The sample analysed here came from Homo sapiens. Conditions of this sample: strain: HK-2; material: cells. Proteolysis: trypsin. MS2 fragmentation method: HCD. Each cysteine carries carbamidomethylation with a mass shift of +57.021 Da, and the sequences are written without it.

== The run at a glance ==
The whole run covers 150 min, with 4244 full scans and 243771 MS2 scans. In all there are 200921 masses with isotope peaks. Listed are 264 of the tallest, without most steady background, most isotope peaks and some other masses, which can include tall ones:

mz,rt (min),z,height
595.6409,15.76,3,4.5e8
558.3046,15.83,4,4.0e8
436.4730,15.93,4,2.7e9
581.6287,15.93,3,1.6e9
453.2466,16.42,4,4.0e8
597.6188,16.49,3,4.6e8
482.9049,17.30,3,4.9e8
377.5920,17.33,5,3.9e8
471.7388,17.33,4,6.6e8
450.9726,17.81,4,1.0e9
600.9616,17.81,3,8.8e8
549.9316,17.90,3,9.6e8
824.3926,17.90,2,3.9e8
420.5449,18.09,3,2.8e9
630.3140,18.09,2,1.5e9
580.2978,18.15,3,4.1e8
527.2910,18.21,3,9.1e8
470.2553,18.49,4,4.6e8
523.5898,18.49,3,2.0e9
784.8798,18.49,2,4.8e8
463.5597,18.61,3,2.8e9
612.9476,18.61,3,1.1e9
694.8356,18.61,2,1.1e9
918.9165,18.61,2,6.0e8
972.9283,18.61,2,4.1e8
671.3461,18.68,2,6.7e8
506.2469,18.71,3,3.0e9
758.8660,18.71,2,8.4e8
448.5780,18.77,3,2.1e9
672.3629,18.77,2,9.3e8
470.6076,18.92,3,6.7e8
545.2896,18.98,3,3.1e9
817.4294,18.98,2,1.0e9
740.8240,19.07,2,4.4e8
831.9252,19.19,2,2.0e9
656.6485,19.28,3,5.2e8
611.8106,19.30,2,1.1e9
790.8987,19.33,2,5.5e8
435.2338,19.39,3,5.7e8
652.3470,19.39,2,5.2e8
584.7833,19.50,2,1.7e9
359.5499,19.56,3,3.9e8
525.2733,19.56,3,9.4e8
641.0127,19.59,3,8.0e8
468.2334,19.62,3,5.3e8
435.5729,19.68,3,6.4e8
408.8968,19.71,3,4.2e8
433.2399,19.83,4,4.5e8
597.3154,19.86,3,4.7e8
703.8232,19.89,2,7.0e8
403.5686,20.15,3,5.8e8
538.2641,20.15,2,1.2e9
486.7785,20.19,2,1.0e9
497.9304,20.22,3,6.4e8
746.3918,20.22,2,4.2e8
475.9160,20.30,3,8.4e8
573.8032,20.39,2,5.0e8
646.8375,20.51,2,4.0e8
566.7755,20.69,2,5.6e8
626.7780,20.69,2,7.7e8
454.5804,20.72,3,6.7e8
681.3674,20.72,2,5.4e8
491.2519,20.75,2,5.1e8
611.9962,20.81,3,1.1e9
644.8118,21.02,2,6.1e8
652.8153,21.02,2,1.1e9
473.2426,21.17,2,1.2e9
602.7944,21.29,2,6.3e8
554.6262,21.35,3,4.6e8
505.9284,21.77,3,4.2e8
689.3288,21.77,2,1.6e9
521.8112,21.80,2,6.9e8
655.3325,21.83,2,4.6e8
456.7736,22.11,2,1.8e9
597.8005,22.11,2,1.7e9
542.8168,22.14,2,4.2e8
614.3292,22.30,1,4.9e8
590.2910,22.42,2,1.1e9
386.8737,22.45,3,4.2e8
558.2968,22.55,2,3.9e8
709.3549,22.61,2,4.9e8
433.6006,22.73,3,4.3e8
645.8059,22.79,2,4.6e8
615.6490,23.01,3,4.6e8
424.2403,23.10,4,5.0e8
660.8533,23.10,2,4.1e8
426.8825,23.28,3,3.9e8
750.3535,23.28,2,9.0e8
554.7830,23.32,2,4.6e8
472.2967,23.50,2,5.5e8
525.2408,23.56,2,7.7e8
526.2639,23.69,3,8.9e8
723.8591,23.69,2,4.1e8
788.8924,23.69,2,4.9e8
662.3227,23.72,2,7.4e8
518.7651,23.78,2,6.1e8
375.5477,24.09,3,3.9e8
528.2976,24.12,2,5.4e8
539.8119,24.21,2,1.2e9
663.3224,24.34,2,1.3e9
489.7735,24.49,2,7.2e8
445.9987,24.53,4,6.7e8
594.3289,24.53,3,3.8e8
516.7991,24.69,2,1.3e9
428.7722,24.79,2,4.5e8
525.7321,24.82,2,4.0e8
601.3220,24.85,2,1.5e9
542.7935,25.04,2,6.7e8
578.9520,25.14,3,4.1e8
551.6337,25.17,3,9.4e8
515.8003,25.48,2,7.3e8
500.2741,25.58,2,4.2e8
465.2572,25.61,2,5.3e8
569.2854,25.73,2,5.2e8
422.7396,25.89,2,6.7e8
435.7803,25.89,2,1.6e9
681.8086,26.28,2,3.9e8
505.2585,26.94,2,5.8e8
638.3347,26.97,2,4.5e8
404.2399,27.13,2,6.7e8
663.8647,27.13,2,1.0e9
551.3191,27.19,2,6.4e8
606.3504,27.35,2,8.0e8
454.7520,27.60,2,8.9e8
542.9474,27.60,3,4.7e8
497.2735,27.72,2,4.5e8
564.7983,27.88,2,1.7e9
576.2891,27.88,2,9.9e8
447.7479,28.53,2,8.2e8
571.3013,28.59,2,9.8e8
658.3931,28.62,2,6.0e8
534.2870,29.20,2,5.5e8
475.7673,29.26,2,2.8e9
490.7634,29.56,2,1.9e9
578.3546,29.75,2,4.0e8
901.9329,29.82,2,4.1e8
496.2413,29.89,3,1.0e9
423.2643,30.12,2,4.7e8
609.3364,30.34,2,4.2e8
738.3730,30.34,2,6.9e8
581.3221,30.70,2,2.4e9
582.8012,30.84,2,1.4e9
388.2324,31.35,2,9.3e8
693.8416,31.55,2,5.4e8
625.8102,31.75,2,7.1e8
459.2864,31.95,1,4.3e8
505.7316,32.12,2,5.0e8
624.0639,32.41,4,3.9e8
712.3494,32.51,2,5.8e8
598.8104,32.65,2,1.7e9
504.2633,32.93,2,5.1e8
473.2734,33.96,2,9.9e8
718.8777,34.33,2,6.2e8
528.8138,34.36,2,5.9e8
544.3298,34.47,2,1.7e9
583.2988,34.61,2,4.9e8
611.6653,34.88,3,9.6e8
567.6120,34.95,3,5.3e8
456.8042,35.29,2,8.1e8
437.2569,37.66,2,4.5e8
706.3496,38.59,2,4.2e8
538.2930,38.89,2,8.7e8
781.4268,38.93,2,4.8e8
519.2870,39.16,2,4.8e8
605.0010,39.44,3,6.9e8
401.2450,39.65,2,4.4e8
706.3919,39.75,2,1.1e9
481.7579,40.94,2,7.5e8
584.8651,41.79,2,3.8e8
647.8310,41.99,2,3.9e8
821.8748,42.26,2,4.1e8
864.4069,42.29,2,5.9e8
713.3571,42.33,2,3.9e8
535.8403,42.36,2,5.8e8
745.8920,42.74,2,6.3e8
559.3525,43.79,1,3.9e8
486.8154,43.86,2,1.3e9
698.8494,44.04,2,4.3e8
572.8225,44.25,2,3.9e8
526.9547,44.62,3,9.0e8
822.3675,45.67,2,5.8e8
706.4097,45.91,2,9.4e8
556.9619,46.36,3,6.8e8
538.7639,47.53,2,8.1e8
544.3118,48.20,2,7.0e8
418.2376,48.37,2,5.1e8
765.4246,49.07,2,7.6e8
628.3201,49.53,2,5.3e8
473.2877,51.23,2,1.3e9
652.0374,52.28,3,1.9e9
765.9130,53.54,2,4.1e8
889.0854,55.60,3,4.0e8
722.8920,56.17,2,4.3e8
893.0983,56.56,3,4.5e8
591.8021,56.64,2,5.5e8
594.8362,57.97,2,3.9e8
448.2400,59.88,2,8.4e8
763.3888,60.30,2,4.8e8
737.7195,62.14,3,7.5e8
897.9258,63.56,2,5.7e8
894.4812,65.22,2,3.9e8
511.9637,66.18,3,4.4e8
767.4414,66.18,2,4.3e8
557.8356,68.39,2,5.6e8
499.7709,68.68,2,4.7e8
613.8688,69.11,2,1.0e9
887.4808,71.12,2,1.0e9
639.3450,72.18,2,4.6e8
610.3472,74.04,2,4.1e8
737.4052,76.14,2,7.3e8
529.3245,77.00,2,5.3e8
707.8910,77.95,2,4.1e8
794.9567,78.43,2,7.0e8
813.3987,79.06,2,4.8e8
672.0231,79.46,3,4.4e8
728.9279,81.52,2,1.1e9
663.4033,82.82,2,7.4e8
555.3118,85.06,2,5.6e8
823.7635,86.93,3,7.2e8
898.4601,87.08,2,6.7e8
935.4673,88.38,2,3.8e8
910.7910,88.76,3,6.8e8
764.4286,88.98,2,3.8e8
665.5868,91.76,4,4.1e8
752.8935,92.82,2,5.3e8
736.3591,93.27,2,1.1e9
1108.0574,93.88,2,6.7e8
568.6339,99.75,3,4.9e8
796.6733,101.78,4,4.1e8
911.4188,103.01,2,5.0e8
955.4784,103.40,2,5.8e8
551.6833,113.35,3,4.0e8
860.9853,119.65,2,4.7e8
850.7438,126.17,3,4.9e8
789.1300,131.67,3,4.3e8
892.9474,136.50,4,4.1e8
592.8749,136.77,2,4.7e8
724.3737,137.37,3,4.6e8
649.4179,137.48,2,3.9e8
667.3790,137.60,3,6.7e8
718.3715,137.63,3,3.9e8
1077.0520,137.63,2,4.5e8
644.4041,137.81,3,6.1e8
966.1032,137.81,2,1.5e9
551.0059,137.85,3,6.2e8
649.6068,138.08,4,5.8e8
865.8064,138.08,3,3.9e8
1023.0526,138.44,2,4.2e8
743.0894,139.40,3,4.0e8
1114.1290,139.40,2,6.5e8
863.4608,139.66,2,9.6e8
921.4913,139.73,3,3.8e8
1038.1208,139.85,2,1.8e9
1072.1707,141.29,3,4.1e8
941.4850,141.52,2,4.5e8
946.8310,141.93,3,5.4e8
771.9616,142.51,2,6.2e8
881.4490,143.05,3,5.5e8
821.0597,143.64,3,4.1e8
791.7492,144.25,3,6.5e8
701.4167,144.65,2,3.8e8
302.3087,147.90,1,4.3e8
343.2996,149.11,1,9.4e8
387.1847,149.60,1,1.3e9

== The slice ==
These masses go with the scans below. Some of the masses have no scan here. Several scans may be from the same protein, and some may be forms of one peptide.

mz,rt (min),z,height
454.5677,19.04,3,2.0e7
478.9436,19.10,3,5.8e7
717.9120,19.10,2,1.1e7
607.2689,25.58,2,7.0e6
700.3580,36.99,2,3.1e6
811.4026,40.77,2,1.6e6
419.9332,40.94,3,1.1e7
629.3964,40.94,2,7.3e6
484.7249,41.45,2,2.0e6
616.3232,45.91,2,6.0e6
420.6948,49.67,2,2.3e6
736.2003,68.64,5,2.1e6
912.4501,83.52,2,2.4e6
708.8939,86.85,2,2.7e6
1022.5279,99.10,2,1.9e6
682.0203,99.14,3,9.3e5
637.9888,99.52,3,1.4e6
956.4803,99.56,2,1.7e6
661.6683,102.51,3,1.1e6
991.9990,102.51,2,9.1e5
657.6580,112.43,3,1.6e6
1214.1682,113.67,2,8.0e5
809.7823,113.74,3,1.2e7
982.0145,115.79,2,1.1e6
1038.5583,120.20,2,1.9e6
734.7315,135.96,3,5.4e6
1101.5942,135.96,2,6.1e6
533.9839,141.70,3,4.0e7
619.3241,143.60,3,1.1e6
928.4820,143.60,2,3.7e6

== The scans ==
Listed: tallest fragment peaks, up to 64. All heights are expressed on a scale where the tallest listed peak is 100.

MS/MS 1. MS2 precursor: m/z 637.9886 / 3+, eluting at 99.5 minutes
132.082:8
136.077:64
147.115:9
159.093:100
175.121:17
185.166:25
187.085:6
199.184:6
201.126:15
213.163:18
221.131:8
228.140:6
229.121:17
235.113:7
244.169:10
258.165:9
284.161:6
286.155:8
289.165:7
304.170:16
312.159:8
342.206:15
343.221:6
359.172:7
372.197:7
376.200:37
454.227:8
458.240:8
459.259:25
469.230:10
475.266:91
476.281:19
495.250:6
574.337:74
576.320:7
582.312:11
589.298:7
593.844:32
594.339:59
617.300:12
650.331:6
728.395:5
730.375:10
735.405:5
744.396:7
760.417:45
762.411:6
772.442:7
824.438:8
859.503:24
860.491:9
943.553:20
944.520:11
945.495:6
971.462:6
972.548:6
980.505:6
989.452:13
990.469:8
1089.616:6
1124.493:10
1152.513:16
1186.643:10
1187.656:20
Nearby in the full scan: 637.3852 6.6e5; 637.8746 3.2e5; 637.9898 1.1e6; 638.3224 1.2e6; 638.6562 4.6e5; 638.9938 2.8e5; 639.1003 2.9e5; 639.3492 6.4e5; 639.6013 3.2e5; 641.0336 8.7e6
Marked peaks: 175.121 y1+ +R | 289.165 y2+ +N | 376.200 y3+ +S | 475.266 y4+ +V | 574.337 y5+ +V | 760.417 y6+ +W | 980.505 y8+ +GY | 617.300 b6+ | 730.375 b7+ +L | 359.172 y3-NH3+ | 458.240 y4-NH3+ | 372.197 y6-NH3++ | 971.462 b10-H2O+ | 201.126 int(LS) | 286.155 int(WV) | 312.159 int(PDV) | 136.077 immonium Y | 159.093 immonium W
Suggested sequence: YPDVAALSDGYWVVSNR (prob. 99%)

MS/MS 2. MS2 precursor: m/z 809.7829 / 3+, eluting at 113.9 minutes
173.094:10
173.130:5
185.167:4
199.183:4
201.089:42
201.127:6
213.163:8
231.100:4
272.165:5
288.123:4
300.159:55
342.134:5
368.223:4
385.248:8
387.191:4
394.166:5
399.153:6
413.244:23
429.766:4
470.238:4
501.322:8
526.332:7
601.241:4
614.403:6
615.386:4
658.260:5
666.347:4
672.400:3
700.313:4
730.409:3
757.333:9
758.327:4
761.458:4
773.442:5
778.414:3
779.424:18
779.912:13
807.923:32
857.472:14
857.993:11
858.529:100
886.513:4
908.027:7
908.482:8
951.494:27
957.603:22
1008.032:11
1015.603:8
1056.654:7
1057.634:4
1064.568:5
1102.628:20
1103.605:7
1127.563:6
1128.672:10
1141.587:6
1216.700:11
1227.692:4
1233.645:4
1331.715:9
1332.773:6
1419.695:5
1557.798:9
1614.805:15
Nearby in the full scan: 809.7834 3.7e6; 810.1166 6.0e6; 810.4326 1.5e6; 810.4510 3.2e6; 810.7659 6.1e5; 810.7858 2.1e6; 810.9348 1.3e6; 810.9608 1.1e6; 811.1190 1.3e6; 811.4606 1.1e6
Marked peaks: 501.322 y4+ | 614.403 y5+ +L | 761.458 y6+ +F | 858.529 y7+ +P | 429.766 y7++ | 957.603 y8+ +V | 1056.654 y9+ +V | 1216.700 y10+ +C | 1331.715 y11+ +D | 666.347 y11++ | 1557.798 y13+ +PE | 779.424 y13++ | 1614.805 y14+ +G | 807.923 y14++ | 857.472 y15++ +V | 951.494 y17++ +ST | 1008.032 y18++ +I | 1064.568 y19++ +L | 201.089 b2+ +AE | 300.159 b3+ +V | 413.244 b4+ +L | 526.332 b5+ +I | 173.094 a2+ | 272.165 a3+ | 385.248 a4+ | 173.130 int(IS-CO) | 185.167 int(VL-CO) | 201.127 int(IS) | 213.163 int(VL) | 342.134 int(PED) | 399.153 int(GPED)
Suggested sequence: AEVLISTVGPEDCVVPFLTRPK (prob. 99%)

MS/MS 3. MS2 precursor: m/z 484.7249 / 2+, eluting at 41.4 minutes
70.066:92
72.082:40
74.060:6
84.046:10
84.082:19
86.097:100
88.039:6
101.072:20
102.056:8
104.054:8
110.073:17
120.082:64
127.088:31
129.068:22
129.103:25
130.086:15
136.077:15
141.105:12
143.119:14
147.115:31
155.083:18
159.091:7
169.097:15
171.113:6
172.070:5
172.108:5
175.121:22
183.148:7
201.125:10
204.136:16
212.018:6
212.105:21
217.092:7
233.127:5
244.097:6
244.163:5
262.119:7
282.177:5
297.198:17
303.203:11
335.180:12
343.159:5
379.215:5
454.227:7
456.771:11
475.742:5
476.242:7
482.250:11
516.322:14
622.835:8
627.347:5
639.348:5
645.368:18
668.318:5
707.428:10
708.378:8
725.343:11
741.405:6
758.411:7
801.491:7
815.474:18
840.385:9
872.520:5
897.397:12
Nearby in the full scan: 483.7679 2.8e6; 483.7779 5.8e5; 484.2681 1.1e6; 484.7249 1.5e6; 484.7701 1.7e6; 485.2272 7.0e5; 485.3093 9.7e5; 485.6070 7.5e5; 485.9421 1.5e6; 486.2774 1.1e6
Marked peaks: 147.115 y1+ +K | 335.180 y3+ +GM | 482.250 y4+ +F | 668.318 y5+ +W | 725.343 y6+ +G | 840.385 y7+ +D | 897.397 y8+ +G | 129.068 b2+ +AG | 244.097 b3+ +D | 129.103 y1-H2O+ | 130.086 y1-NH3+ | 101.072 a2+ | 84.082 immonium K-NH3 | 104.054 immonium M | 120.082 immonium F | 159.091 immonium W
Suggested sequence: AGDGWFGMK (prob. 98%)

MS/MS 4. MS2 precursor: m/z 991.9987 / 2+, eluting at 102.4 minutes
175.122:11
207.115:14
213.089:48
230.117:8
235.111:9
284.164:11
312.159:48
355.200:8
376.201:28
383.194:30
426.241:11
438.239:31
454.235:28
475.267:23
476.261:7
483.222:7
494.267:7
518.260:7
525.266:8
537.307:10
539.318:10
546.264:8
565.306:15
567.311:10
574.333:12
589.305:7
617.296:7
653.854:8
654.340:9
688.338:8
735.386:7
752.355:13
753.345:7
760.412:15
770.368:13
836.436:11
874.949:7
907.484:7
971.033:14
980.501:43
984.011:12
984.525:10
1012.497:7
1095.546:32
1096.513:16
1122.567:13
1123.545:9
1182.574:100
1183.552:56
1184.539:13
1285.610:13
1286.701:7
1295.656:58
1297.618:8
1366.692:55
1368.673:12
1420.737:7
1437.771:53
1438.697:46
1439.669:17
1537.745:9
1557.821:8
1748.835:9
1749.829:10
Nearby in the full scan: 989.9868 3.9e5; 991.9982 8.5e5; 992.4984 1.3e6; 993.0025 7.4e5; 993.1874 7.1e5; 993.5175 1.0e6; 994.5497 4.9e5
Compared with scan 1, the neutral mass is about 71.04 Da heavier. The peaks in common include scan 1's y1+, y3+, y4+, y5+, y6+ and y8+. Shifted by that mass: scan 1's b6+ to 688.338 (b7+ here).
Marked peaks: 175.122 y1+ +R | 376.201 y3+ +SN | 475.267 y4+ +V | 574.333 y5+ +V | 760.412 y6+ +W | 980.501 y8+ +GY | 1095.546 y9+ +D | 1182.574 y10+ +S | 1295.656 y11+ +L | 1366.692 y12+ +A | 1748.835 y16+ | 874.949 y16++ | 235.111 b2+ +AY | 546.264 b5+ +PDV | 617.296 b6+ +A | 688.338 b7+ +A | 207.115 a2+ | 589.305 a6+ | 312.159 int(PDV) | 454.235 int(PDVAA) | 1749.829 y16+ 13C
Suggested sequence: AYPDVAALSDGYWVVSNR (prob. 99%)

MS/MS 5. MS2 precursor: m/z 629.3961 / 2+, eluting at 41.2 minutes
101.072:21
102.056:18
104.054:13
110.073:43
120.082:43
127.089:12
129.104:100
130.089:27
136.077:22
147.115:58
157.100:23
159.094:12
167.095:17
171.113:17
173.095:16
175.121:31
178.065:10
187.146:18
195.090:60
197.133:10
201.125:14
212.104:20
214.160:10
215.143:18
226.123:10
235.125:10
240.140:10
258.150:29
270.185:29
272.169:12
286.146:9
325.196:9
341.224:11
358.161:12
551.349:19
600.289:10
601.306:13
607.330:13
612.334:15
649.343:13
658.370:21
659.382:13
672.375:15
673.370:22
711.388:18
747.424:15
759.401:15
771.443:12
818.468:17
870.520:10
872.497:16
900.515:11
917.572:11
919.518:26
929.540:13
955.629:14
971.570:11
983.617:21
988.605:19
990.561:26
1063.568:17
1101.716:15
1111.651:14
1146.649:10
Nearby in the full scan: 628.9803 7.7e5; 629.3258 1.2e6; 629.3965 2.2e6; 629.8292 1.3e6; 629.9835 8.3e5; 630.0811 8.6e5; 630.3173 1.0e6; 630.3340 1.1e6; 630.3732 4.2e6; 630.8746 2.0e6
Marked peaks: 147.115 y1+ +K | 917.572 y7+ | 988.605 y8+ +A | 551.349 y9++ +L | 157.100 b2+ +GV | 270.185 b3+ +L | 341.224 b4+ +A | 870.520 b8+ | 983.617 b9+ +L | 130.089 y1-NH3+ | 258.150 y2-NH3+ | 971.570 y8-NH3+ | 129.104 a2+ | 101.072 immonium Q | 136.077 immonium Y
Suggested sequence: GVLALRPYLQK (prob. 99%)

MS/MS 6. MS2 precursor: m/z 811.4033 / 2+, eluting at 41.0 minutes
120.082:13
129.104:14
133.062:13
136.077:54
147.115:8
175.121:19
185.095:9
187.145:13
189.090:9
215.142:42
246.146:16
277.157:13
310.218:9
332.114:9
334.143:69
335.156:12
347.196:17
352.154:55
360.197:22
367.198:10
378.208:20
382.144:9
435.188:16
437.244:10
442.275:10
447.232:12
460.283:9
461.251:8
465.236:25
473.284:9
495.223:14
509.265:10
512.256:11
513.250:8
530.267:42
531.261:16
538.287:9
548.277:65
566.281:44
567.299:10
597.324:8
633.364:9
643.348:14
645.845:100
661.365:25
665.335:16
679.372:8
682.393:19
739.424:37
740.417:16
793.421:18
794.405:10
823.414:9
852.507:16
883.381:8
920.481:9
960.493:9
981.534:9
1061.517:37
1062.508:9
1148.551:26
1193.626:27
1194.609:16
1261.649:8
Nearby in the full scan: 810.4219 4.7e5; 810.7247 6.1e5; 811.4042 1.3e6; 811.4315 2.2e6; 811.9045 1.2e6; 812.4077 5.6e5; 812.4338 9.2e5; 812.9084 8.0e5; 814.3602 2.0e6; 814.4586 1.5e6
Marked peaks: 175.121 y1+ +R | 682.393 y6+ | 739.424 y7+ +G | 852.507 y8+ +L | 981.534 y9+ +E | 1193.626 y11+ +PD | 597.324 y11++ | 645.845 y12++ +P | 332.114 b3+ +SED | 883.381 b8+ | 189.090 a2+
Suggested sequence: SEDPPDELGPPLAER (prob. 99%)

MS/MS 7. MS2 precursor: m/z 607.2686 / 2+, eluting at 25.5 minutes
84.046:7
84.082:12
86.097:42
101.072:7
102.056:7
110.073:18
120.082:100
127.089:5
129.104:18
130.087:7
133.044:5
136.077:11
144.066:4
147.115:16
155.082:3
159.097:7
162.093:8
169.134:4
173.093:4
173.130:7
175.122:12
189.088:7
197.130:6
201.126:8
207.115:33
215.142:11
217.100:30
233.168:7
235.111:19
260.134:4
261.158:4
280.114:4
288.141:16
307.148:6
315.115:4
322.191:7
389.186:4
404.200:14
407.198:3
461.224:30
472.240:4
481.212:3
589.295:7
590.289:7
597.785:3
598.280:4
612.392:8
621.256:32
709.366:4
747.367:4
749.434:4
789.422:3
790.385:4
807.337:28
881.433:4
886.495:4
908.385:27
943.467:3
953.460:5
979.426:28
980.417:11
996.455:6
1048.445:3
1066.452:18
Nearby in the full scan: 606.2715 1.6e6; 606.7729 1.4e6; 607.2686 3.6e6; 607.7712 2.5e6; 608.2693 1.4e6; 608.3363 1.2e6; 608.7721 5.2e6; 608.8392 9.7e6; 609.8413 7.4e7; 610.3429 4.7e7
Marked peaks: 147.115 y1+ +K | 307.148 y2+ +C | 404.200 y3+ +P | 461.224 y4+ +G | 621.256 y5+ +C | 807.337 y6+ +W | 908.385 y7+ +T | 979.426 y8+ +A | 1066.452 y9+ +S | 235.111 b2+ +FS | 407.198 b4+ +AT | 129.104 y1-H2O+ | 130.087 y1-NH3+ | 481.212 y8-H2O++ | 1048.445 y9-H2O+ | 217.100 b2-H2O+ | 288.141 b3-H2O+ | 389.186 b4-H2O+ | 207.115 a2+ | 127.089 int(GP-CO) | 155.082 int(GP) | 173.093 int(AT) | 315.115 int(CGP) | 84.082 immonium K-NH3 | 120.082 immonium F | 133.044 immonium C(cam)
Suggested sequence: FSATWCGPCK (prob. 99%)

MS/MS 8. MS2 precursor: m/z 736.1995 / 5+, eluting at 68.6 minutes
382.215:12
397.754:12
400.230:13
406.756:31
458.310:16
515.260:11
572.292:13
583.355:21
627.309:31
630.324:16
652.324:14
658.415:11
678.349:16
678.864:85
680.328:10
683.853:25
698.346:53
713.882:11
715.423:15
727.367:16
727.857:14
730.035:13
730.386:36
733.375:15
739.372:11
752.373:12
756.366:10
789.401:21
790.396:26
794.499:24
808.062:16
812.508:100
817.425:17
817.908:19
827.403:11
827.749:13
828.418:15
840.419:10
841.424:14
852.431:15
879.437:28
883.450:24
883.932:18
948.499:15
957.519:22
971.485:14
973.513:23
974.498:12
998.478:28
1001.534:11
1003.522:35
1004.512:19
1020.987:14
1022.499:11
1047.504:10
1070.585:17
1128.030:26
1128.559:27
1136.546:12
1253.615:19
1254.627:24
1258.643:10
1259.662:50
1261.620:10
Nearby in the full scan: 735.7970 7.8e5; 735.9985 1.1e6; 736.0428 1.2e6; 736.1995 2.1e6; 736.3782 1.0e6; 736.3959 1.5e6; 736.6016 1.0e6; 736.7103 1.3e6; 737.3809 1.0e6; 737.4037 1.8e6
Marked peaks: 458.310 y4+ | 658.415 y6+ +TV | 812.508 y8+ +PG | 406.756 y8++ | 1003.522 b9+ | 752.373 b13++ | 1128.030 b19++ | 827.403 b22+++ +PAG | 879.437 b24+++ +VG | 794.499 y8-H2O+ | 397.754 y8-H2O++
Suggested sequence: LTPIGDKYDPHEHELICHVPAGVGVQPGTVALVR picked at isotope +2 (prob. 60%)

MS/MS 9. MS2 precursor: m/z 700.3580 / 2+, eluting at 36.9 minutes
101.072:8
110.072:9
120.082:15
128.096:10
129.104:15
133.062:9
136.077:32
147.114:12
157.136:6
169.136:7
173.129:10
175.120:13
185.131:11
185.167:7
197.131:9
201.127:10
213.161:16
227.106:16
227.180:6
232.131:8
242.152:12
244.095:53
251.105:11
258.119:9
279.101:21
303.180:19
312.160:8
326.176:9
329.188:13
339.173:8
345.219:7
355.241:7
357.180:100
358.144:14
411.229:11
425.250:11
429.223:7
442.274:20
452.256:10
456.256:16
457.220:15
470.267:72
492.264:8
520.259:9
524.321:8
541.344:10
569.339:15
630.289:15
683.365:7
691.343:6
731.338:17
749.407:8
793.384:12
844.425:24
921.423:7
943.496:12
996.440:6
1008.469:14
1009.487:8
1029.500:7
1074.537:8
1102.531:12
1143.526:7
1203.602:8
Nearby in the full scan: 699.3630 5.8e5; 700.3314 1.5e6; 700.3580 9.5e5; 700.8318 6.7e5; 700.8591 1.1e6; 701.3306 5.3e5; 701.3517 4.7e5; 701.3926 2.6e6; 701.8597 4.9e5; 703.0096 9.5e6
Marked peaks: 175.120 y1+ +R | 303.180 y2+ +Q | 630.289 y5+ +PDD | 731.338 y6+ +T | 844.425 y7+ +L | 943.496 y8+ +V | 1074.537 y9+ +M | 1203.602 y10+ +E | 197.131 b2+ +VP | 326.176 b3+ +E | 457.220 b4+ +M | 169.136 a2+ | 429.223 a4+ | 691.343 precursor-H2O++ | 101.072 immonium Q
Suggested sequence: VPEMVLTPDDQR (prob. 99%)

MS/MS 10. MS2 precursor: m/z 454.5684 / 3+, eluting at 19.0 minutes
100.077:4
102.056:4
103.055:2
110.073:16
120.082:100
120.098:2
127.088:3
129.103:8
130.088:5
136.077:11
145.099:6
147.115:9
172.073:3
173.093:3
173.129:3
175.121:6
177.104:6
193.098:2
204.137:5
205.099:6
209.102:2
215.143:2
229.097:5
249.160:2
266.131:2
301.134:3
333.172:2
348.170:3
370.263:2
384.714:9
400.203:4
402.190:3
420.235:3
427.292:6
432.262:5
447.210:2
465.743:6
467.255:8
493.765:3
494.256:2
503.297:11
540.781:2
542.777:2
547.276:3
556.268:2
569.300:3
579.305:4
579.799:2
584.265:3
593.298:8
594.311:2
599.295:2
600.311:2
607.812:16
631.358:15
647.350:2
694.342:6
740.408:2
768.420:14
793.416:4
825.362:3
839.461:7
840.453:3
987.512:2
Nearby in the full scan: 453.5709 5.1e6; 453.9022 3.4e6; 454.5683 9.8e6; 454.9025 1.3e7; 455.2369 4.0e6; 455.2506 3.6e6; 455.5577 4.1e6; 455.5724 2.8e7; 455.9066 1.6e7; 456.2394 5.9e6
Marked peaks: 175.121 y1+ +R | 432.262 y4+ +SVA | 503.297 y5+ +A | 631.358 y6+ +Q | 768.420 y7+ +H | 384.714 y7++ | 839.461 y8+ +A | 420.235 y8++ | 493.765 y9++ +F | 579.305 y11++ +GN | 607.812 y12++ +G | 205.099 b2+ +FG | 599.295 y12-NH3++ | 177.104 a2+ | 172.073 int(GN) | 229.097 int(GGN) | 110.073 immonium H | 120.082 immonium F
Suggested sequence: FGGNFAHQASVAR (prob. 99%)

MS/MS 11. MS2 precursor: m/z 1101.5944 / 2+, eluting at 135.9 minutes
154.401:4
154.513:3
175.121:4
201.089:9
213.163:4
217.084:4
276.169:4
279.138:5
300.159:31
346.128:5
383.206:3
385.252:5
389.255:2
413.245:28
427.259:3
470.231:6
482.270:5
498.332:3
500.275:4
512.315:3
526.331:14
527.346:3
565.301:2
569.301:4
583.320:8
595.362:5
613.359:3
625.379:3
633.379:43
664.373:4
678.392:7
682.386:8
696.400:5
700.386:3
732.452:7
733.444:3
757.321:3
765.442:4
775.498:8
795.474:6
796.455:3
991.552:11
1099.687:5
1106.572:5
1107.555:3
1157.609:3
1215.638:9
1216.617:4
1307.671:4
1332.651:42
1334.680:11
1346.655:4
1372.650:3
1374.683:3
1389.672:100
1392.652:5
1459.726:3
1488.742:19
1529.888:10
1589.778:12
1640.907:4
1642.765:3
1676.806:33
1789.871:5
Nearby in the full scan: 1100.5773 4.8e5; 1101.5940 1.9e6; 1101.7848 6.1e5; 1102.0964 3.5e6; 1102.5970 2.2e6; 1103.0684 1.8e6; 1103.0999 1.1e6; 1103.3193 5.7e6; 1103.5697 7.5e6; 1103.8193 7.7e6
Relative to scan 2, the neutral mass is about 225.15 Da lighter. Shared peaks include scan 2's b2+, b3+, b4+ and b5+. Shifted by that mass: scan 2's y4+ to 276.169 (y2+ here), y5+ to 389.255 (y3+ here), y7+ to 633.379 (y5+ here), y8+ to 732.452 (y6+ here), y10+ to 991.552 (y8+ here).
Marked peaks: 175.121 y1+ +R | 276.169 y2+ +T | 389.255 y3+ +L | 633.379 y5+ +PF | 732.452 y6+ +V | 991.552 y8+ +CV | 1106.572 y9+ +D | 1332.651 y11+ +PE | 1389.672 y12+ +G | 1488.742 y13+ +V | 201.089 b2+ +AE | 300.159 b3+ +V | 413.245 b4+ +L | 526.331 b5+ +I | 613.359 b6+ +S | 1372.650 y12-NH3+ | 595.362 b6-H2O+ | 696.400 b7-H2O+ | 795.474 b8-H2O+ | 385.252 a4+ | 498.332 a5+ | 213.163 int(VL)
Suggested sequence: AEVLISTVGPEDCVVPFLTR (prob. 99%)

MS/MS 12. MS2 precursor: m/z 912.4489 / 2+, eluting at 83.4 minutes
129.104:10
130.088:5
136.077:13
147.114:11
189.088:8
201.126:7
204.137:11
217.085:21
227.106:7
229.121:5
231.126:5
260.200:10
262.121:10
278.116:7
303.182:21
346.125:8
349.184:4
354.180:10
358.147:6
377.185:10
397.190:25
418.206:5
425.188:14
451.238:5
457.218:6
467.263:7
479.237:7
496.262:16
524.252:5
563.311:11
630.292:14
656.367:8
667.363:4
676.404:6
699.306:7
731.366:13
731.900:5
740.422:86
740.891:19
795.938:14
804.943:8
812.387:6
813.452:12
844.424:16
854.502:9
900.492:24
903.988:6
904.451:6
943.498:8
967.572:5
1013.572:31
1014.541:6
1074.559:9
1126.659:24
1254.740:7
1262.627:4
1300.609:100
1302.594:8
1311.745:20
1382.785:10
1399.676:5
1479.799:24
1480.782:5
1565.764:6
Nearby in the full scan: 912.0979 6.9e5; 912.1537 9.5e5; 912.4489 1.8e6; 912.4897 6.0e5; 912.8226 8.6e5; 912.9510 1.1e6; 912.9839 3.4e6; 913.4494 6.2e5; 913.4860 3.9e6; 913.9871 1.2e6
Relative to scan 9, the neutral mass is about 424.18 Da heavier. Shared peaks include scan 9's y2+, y5+, y7+ and y8+.
Marked peaks: 303.182 y2+ +QR | 418.206 y3+ +D | 630.292 y5+ +PD | 844.424 y7+ +LT | 943.498 y8+ +V | 1300.609 y11+ +PEM | 1399.676 y12+ +V | 262.121 b3+ +FGG | 425.188 b4+ +Y | 524.252 b5+ +V | 397.190 a4+ | 496.262 a5+ | 278.116 int(GGY) | 358.147 int(PEM) | 377.185 int(GGYV) | 457.218 int(VPEM) | 136.077 immonium Y
Suggested sequence: FGGYVPEMVLTPDDQR (prob. 99%)

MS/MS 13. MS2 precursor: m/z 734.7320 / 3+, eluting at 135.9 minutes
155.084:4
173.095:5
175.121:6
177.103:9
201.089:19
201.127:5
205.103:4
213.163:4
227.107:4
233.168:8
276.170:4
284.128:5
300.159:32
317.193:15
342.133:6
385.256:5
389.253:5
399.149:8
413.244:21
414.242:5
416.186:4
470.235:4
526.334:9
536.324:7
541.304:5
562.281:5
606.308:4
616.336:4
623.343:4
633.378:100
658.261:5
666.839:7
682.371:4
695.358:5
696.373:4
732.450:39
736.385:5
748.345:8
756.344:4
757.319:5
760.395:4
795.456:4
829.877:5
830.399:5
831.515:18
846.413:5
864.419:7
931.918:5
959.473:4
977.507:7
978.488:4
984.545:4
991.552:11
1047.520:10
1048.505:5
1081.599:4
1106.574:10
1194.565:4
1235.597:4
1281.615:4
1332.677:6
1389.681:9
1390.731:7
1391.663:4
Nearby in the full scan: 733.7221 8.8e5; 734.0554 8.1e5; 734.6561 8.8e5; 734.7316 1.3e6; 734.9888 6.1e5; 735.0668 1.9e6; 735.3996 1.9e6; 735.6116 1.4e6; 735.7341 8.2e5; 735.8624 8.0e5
Same neutral mass as scan 11, in a different charge state and at about the same time. Recurring here: scan 11's y1+, y2+, y3+, y5+, y6+, y8+, y9+ and y11+.
Marked peaks: 175.121 y1+ +R | 276.170 y2+ +T | 389.253 y3+ +L | 536.324 y4+ +F | 633.378 y5+ +P | 317.193 y5++ | 732.450 y6+ +V | 831.515 y7+ +V | 991.552 y8+ +C | 1106.574 y9+ +D | 1332.677 y11+ +PE | 666.839 y11++ | 695.358 y12++ +G | 201.089 b2+ +AE | 300.159 b3+ +V | 413.244 b4+ +L | 526.334 b5+ +I | 173.095 a2+ | 155.084 int(GP) | 201.127 int(IS) | 213.163 int(VL) | 227.107 int(PE) | 284.128 int(GPE) | 342.133 int(PED)
Suggested sequence: AEVLISTVGPEDCVVPFLTR (prob. 99%)

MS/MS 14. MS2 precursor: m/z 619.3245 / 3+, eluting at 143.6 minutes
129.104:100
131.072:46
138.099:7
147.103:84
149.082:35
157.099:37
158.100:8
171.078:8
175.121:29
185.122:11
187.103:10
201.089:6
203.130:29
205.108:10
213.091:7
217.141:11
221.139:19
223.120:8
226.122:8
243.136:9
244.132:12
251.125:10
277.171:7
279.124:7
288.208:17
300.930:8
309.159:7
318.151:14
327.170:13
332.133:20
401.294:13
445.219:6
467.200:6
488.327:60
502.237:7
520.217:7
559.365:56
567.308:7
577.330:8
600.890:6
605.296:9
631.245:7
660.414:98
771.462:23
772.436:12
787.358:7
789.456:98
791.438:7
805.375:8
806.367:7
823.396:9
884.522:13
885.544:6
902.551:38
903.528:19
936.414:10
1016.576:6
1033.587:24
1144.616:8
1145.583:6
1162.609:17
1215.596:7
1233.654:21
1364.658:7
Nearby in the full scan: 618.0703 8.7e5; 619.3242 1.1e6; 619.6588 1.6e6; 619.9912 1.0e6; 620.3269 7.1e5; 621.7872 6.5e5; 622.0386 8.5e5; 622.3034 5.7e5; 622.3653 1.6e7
Marked peaks: 175.121 y1+ +R | 288.208 y2+ +L | 401.294 y3+ +I | 488.327 y4+ +S | 559.365 y5+ +A | 660.414 y6+ +T | 789.456 y7+ +E | 902.551 y8+ +L | 1033.587 y9+ +M | 1233.654 y11+ +AE | 157.099 b2+ +GV | 244.132 b3+ +S | 772.436 y7-NH3+ | 884.522 y8-H2O+ | 1144.616 y10-H2O+ | 226.122 b3-H2O+ | 327.170 b4-H2O+ | 805.375 b8-H2O+ | 936.414 b9-H2O+ | 129.104 a2+ | 201.089 int(AE) | 243.136 int(LE) | 332.133 int(MAE) | 445.219 int(AEML) | 467.200 int(STFM)
Suggested sequence: GVSTFMAEMLETASILR (prob. 99%)

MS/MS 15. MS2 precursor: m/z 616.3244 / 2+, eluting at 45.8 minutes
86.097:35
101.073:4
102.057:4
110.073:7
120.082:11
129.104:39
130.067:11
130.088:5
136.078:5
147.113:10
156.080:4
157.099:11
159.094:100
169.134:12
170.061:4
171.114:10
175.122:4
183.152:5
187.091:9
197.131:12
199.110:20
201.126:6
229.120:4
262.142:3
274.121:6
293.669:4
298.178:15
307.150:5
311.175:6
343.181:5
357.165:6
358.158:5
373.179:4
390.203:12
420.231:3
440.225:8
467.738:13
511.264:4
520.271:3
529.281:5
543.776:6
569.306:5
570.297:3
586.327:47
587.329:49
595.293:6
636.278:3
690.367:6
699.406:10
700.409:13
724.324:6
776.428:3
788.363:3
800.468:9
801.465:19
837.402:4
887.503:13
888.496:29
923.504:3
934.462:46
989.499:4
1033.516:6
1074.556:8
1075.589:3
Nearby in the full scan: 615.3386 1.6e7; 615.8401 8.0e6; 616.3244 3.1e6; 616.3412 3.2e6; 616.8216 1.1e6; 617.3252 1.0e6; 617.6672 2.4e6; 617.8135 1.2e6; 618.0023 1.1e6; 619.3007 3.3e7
Marked peaks: 147.113 y1+ +K | 262.142 y2+ +D | 724.324 y6+ | 837.402 y7+ +L | 934.462 y8+ +P | 467.738 y8++ | 1033.516 y9+ +V | 199.110 b2+ +TP | 298.178 b3+ +V | 129.104 y1-H2O+ | 130.088 y1-NH3+ | 373.179 y3-H2O+ | 171.114 a2+ | 86.097 immonium L/I | 102.057 immonium E | 120.082 immonium F
Suggested sequence: TPVPLEGFEDK (prob. 99%)

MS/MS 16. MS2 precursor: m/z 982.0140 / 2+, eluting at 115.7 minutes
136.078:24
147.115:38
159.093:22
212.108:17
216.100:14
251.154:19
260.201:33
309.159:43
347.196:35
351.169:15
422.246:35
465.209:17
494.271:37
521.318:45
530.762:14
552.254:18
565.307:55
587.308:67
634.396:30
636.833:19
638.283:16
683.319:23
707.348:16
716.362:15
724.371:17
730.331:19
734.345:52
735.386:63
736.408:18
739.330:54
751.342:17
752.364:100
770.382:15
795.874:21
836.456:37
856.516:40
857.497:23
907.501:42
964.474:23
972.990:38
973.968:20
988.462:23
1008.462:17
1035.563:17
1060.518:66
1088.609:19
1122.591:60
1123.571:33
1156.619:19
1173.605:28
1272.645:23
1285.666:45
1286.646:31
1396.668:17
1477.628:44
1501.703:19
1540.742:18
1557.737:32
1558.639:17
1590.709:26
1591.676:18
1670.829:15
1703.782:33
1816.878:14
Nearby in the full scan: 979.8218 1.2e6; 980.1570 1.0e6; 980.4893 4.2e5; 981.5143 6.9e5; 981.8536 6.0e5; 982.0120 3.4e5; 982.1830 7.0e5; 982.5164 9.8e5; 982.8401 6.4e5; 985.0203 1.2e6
Marked peaks: 147.115 y1+ +K | 260.201 y2+ +L | 683.319 b6+ | 988.462 b9+ +SAF | 1477.628 b13+ | 739.330 b13++ | 1590.709 b14+ +L | 795.874 b14++ | 1703.782 b15+ +L | 1816.878 b16+ +L | 730.331 b13-H2O++ | 972.990 precursor-H2O++ | 159.093 immonium W
Suggested sequence: RPEGQDSAFSWTDLLLK (prob. 50%)

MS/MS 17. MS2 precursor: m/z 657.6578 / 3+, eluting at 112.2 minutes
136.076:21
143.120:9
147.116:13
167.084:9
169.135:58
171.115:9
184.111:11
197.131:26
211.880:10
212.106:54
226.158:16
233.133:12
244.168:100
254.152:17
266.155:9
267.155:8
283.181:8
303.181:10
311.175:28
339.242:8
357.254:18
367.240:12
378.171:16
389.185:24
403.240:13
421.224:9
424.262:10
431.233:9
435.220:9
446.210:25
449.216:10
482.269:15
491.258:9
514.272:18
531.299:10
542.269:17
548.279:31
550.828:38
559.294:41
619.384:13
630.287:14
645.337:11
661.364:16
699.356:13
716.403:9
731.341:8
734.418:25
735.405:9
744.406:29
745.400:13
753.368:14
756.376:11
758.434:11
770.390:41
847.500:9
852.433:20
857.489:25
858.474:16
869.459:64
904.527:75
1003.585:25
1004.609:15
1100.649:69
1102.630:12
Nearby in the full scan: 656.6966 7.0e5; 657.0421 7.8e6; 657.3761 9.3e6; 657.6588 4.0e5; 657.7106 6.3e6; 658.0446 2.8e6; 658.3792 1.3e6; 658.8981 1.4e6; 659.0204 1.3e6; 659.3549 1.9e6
Compared with scan 9, this peptide measures about 571.25 Da heavier. Shared peaks include that scan's y2+, y5+ and y6+.
Marked peaks: 303.181 y2+ +QR | 630.287 y5+ +PDD | 731.341 y6+ +T | 136.076 immonium Y
Suggested sequence: FFGGYVPEMVLTPDDQR (prob. 60%)

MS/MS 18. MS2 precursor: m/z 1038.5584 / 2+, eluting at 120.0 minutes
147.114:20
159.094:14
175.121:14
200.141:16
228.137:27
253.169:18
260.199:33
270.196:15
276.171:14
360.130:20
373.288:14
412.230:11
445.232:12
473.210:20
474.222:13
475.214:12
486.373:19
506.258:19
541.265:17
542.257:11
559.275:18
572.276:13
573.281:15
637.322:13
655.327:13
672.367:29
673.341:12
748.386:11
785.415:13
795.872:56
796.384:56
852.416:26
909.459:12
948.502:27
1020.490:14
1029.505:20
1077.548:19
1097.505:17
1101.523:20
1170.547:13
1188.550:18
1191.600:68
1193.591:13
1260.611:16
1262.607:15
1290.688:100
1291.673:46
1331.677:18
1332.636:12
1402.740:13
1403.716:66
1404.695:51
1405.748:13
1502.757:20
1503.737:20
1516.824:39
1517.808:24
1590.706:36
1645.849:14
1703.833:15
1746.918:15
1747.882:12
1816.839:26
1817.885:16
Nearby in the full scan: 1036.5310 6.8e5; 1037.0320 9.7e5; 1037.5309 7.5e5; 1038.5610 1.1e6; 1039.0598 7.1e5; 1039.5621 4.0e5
Marked peaks: 147.114 y1+ +K | 260.199 y2+ +L | 373.288 y3+ +L | 486.373 y4+ +L | 270.196 b2+ +IR | 796.384 b7+ | 1101.523 b10+ +SAF | 1188.550 b11+ +S | 1590.706 b14+ +WTD | 795.872 b14++ | 1703.833 b15+ +L | 852.416 b15++ | 253.169 b2-NH3+ | 542.257 b10-H2O++ | 1170.547 b11-H2O+ | 159.094 immonium W
Suggested sequence: IRPEGQDSAFSWTDLLLK (prob. 50%)

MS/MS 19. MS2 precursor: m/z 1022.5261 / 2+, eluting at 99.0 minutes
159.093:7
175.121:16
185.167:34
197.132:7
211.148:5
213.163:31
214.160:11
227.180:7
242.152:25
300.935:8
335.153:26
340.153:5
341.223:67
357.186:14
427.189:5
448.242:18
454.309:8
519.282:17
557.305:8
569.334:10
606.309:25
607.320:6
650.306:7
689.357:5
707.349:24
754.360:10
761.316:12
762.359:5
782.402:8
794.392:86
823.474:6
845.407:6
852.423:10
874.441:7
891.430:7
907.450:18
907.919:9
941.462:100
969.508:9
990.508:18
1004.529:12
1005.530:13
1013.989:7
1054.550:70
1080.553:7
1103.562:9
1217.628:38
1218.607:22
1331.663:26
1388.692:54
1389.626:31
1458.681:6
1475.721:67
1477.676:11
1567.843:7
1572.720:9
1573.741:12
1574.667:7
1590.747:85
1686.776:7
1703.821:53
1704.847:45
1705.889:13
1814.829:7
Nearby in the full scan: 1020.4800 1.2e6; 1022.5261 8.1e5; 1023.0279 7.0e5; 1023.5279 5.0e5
Marked peaks: 175.121 y1+ +R | 335.153 y2+ +C | 448.242 y3+ +I | 519.282 y4+ +A | 606.309 y5+ +S | 707.349 y6+ +T | 794.392 y7+ +S | 941.462 y8+ +F | 1054.550 y9+ +L | 1217.628 y10+ +Y | 1331.663 y11+ +N | 1388.692 y12+ +G | 1475.721 y13+ +S | 1590.747 y14+ +D | 1703.821 y15+ +L | 852.423 y15++ | 213.163 b2+ +VL | 341.223 b3+ +Q | 454.309 b4+ +L | 569.334 b5+ +D | 990.508 b9+ | 689.357 y6-H2O+ | 1458.681 y13-NH3+ | 1572.720 y14-H2O+ | 1573.741 y14-NH3+ | 1686.776 y15-NH3+ | 1814.829 y16-NH3+ | 907.450 y16-H2O++ | 907.919 y16-NH3++ | 185.167 a2+ | 1013.989 precursor-NH3++ | 214.160 int(LQ-CO) | 242.152 int(LQ)
Suggested sequence: VLQLDSGNYLFSTSAICR (prob. 99%)

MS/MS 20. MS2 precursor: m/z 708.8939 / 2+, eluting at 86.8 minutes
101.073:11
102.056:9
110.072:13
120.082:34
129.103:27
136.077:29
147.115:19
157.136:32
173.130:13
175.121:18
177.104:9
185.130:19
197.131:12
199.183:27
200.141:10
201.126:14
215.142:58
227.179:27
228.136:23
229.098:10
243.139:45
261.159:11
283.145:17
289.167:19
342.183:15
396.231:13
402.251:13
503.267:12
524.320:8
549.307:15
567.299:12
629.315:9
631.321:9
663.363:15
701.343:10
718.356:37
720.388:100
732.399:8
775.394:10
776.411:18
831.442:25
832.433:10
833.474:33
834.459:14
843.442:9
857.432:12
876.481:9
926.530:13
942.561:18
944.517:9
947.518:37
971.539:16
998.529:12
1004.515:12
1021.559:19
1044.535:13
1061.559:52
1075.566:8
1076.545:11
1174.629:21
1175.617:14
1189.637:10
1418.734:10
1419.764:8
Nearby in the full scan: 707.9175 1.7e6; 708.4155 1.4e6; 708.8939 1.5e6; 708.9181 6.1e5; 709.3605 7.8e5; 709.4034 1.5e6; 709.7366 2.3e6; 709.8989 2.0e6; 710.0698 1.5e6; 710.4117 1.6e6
Marked peaks: 175.121 y1+ +R | 289.167 y2+ +N | 402.251 y3+ +I | 663.363 y5+ +NF | 720.388 y6+ +G | 833.474 y7+ +L | 947.518 y8+ +N | 1061.559 y9+ +N | 1174.629 y10+ +L | 243.139 b2+ +EL | 1044.535 y9-NH3+ | 102.056 a1+ | 215.142 a2+ | 342.183 int(LNN) | 120.082 immonium F
Suggested sequence: ELLNNLGNFINR (prob. 99%)

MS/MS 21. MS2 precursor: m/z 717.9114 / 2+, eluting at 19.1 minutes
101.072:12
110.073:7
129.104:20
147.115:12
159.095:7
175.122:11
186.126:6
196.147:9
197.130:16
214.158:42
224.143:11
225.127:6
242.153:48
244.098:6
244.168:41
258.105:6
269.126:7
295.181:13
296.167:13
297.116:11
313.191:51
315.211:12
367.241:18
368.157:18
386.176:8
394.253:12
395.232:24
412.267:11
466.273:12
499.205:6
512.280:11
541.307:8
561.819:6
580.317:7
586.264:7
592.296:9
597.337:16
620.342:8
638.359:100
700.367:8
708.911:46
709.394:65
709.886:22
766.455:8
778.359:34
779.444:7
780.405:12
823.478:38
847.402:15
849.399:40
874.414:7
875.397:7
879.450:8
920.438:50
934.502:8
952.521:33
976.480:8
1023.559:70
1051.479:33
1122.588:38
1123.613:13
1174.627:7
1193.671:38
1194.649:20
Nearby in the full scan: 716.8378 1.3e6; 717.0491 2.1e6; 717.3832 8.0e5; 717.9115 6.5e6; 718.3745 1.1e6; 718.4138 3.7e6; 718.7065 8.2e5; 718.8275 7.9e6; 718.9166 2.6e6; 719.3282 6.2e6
Marked peaks: 147.115 y1+ +K | 244.168 y2+ +P | 541.307 y5+ +PEA | 638.359 y6+ +P | 766.455 y7+ +K | 823.478 y8+ +G | 952.521 y9+ +E | 1023.559 y10+ +A | 512.280 y10++ | 561.819 y11++ +V | 1193.671 y12+ +A | 597.337 y12++ | 242.153 b2+ +QL | 313.191 b3+ +A | 129.104 y1-H2O+ | 620.342 y6-H2O+ | 224.143 b2-H2O+ | 225.127 b2-NH3+ | 295.181 b3-H2O+ | 296.167 b3-NH3+ | 394.253 b4-H2O+ | 395.232 b4-NH3+ | 466.273 b5-NH3+ | 779.444 b8-H2O+ | 1174.627 b12-NH3+ | 101.072 a1+ | 214.158 a2+ | 708.911 precursor-H2O++ | 709.394 precursor-NH3++ | 186.126 int(GK)
Suggested sequence: QLAVAEGKPPEAPK (prob. 99%)

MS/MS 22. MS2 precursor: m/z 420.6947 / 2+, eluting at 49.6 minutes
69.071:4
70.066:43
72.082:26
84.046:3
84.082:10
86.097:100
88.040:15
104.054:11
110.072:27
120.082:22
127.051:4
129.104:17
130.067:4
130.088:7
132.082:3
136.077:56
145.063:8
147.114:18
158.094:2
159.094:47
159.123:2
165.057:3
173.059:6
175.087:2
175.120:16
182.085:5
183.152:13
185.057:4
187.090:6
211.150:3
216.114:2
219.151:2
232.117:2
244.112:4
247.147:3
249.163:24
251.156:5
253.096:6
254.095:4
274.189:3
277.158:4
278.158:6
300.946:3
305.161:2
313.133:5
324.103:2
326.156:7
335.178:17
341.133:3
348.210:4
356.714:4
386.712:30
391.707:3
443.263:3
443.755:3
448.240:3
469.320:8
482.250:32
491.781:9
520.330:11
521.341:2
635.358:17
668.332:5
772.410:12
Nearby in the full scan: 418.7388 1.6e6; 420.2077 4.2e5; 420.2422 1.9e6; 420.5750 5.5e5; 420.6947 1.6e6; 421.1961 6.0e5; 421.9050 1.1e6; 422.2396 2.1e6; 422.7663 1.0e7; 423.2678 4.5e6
Against scan 3, this peptide measures about 128.06 Da lighter. Recurring here: scan 3's y1+, y3+, y4+ and y5+.
Marked peaks: 147.114 y1+ +K | 278.158 y2+ +M | 335.178 y3+ +G | 482.250 y4+ +F | 668.332 y5+ +W | 173.059 b2+ +DG | 129.104 y1-H2O+ | 130.088 y1-NH3+ | 326.156 y5-NH3++ | 341.133 b3-H2O+ | 88.040 a1+ | 145.063 a2+ | 84.082 immonium K-NH3 | 104.054 immonium M | 120.082 immonium F | 159.094 immonium W
Suggested sequence: DGWFGMK (prob. 99%)

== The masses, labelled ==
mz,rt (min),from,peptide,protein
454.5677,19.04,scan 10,FGGNFAHQASVAR,TPP1
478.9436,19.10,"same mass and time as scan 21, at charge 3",QLAVAEGKPPEAPK,MARS1
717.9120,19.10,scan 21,QLAVAEGKPPEAPK,MARS1
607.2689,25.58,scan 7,FSATWCGPCK,TXN
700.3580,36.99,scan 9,VPEMVLTPDDQR,MARS1
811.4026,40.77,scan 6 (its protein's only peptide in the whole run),SEDPPDELGPPLAER,GRPEL2 (rests on one peptide)
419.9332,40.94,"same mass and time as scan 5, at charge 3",GVLALRPYLQK,MARS1
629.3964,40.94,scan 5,GVLALRPYLQK,MARS1
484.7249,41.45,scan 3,AGDGWFGMK,DNTTIP2
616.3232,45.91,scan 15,TPVPLEGFEDK,MARS1
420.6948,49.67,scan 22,DGWFGMK,DNTTIP2
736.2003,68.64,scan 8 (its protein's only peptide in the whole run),LTPIGDKYDPHEHELICHVPAGVGVQPGTVALVR picked at isotope +2 (uncertain),"GRPEL2, if the peptide is right (rests on one peptide)"
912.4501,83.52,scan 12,FGGYVPEMVLTPDDQR,MARS1
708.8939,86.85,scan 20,ELLNNLGNFINR,MARS1
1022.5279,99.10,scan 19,VLQLDSGNYLFSTSAICR,MARS1
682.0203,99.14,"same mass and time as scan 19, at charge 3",VLQLDSGNYLFSTSAICR,MARS1
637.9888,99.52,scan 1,YPDVAALSDGYWVVSNR,TPP1
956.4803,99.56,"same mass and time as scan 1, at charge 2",YPDVAALSDGYWVVSNR,TPP1
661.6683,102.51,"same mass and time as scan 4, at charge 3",AYPDVAALSDGYWVVSNR,TPP1
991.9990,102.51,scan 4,AYPDVAALSDGYWVVSNR,TPP1
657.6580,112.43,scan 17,FFGGYVPEMVLTPDDQR (uncertain),"MARS1, if the peptide is right"
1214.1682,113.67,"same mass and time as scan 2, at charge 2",AEVLISTVGPEDCVVPFLTRPK,MARS1
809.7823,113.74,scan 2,AEVLISTVGPEDCVVPFLTRPK,MARS1
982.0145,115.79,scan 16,RPEGQDSAFSWTDLLLK (uncertain),"MARS1, if the peptide is right"
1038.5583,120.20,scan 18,IRPEGQDSAFSWTDLLLK (uncertain),"MARS1, if the peptide is right"
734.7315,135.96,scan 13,AEVLISTVGPEDCVVPFLTR,MARS1
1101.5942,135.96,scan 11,AEVLISTVGPEDCVVPFLTR,MARS1
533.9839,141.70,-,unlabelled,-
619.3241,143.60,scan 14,GVSTFMAEMLETASILR,MSH2
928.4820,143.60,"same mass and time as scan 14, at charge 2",GVSTFMAEMLETASILR,MSH2

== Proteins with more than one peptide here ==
- Scans 1, 4 and 10: 3 peptides of Tripeptidyl-peptidase 1 (TPP1, O14773). These scans cover residues 247-259 and 448-465 of its 563 residues.
- Scans 2, 5, 9, 11, 12, 13, 15, 19, 20 and 21: 9 peptides of Methionine--tRNA ligase, cytoplasmic (MARS1, P56192). These scans cover residues 26-47, 50-67, 194-204, 503-513, 645-656, 665-680 and 882-895 of its 900 residues. Scans 16, 17 and 18 may belong here too.
- Scans 3 and 22: 2 peptides of Deoxynucleotidyltransferase terminal-interacting protein 2 (DNTTIP2, Q5QJE6). These scans cover residues 641-649 of its 756 residues.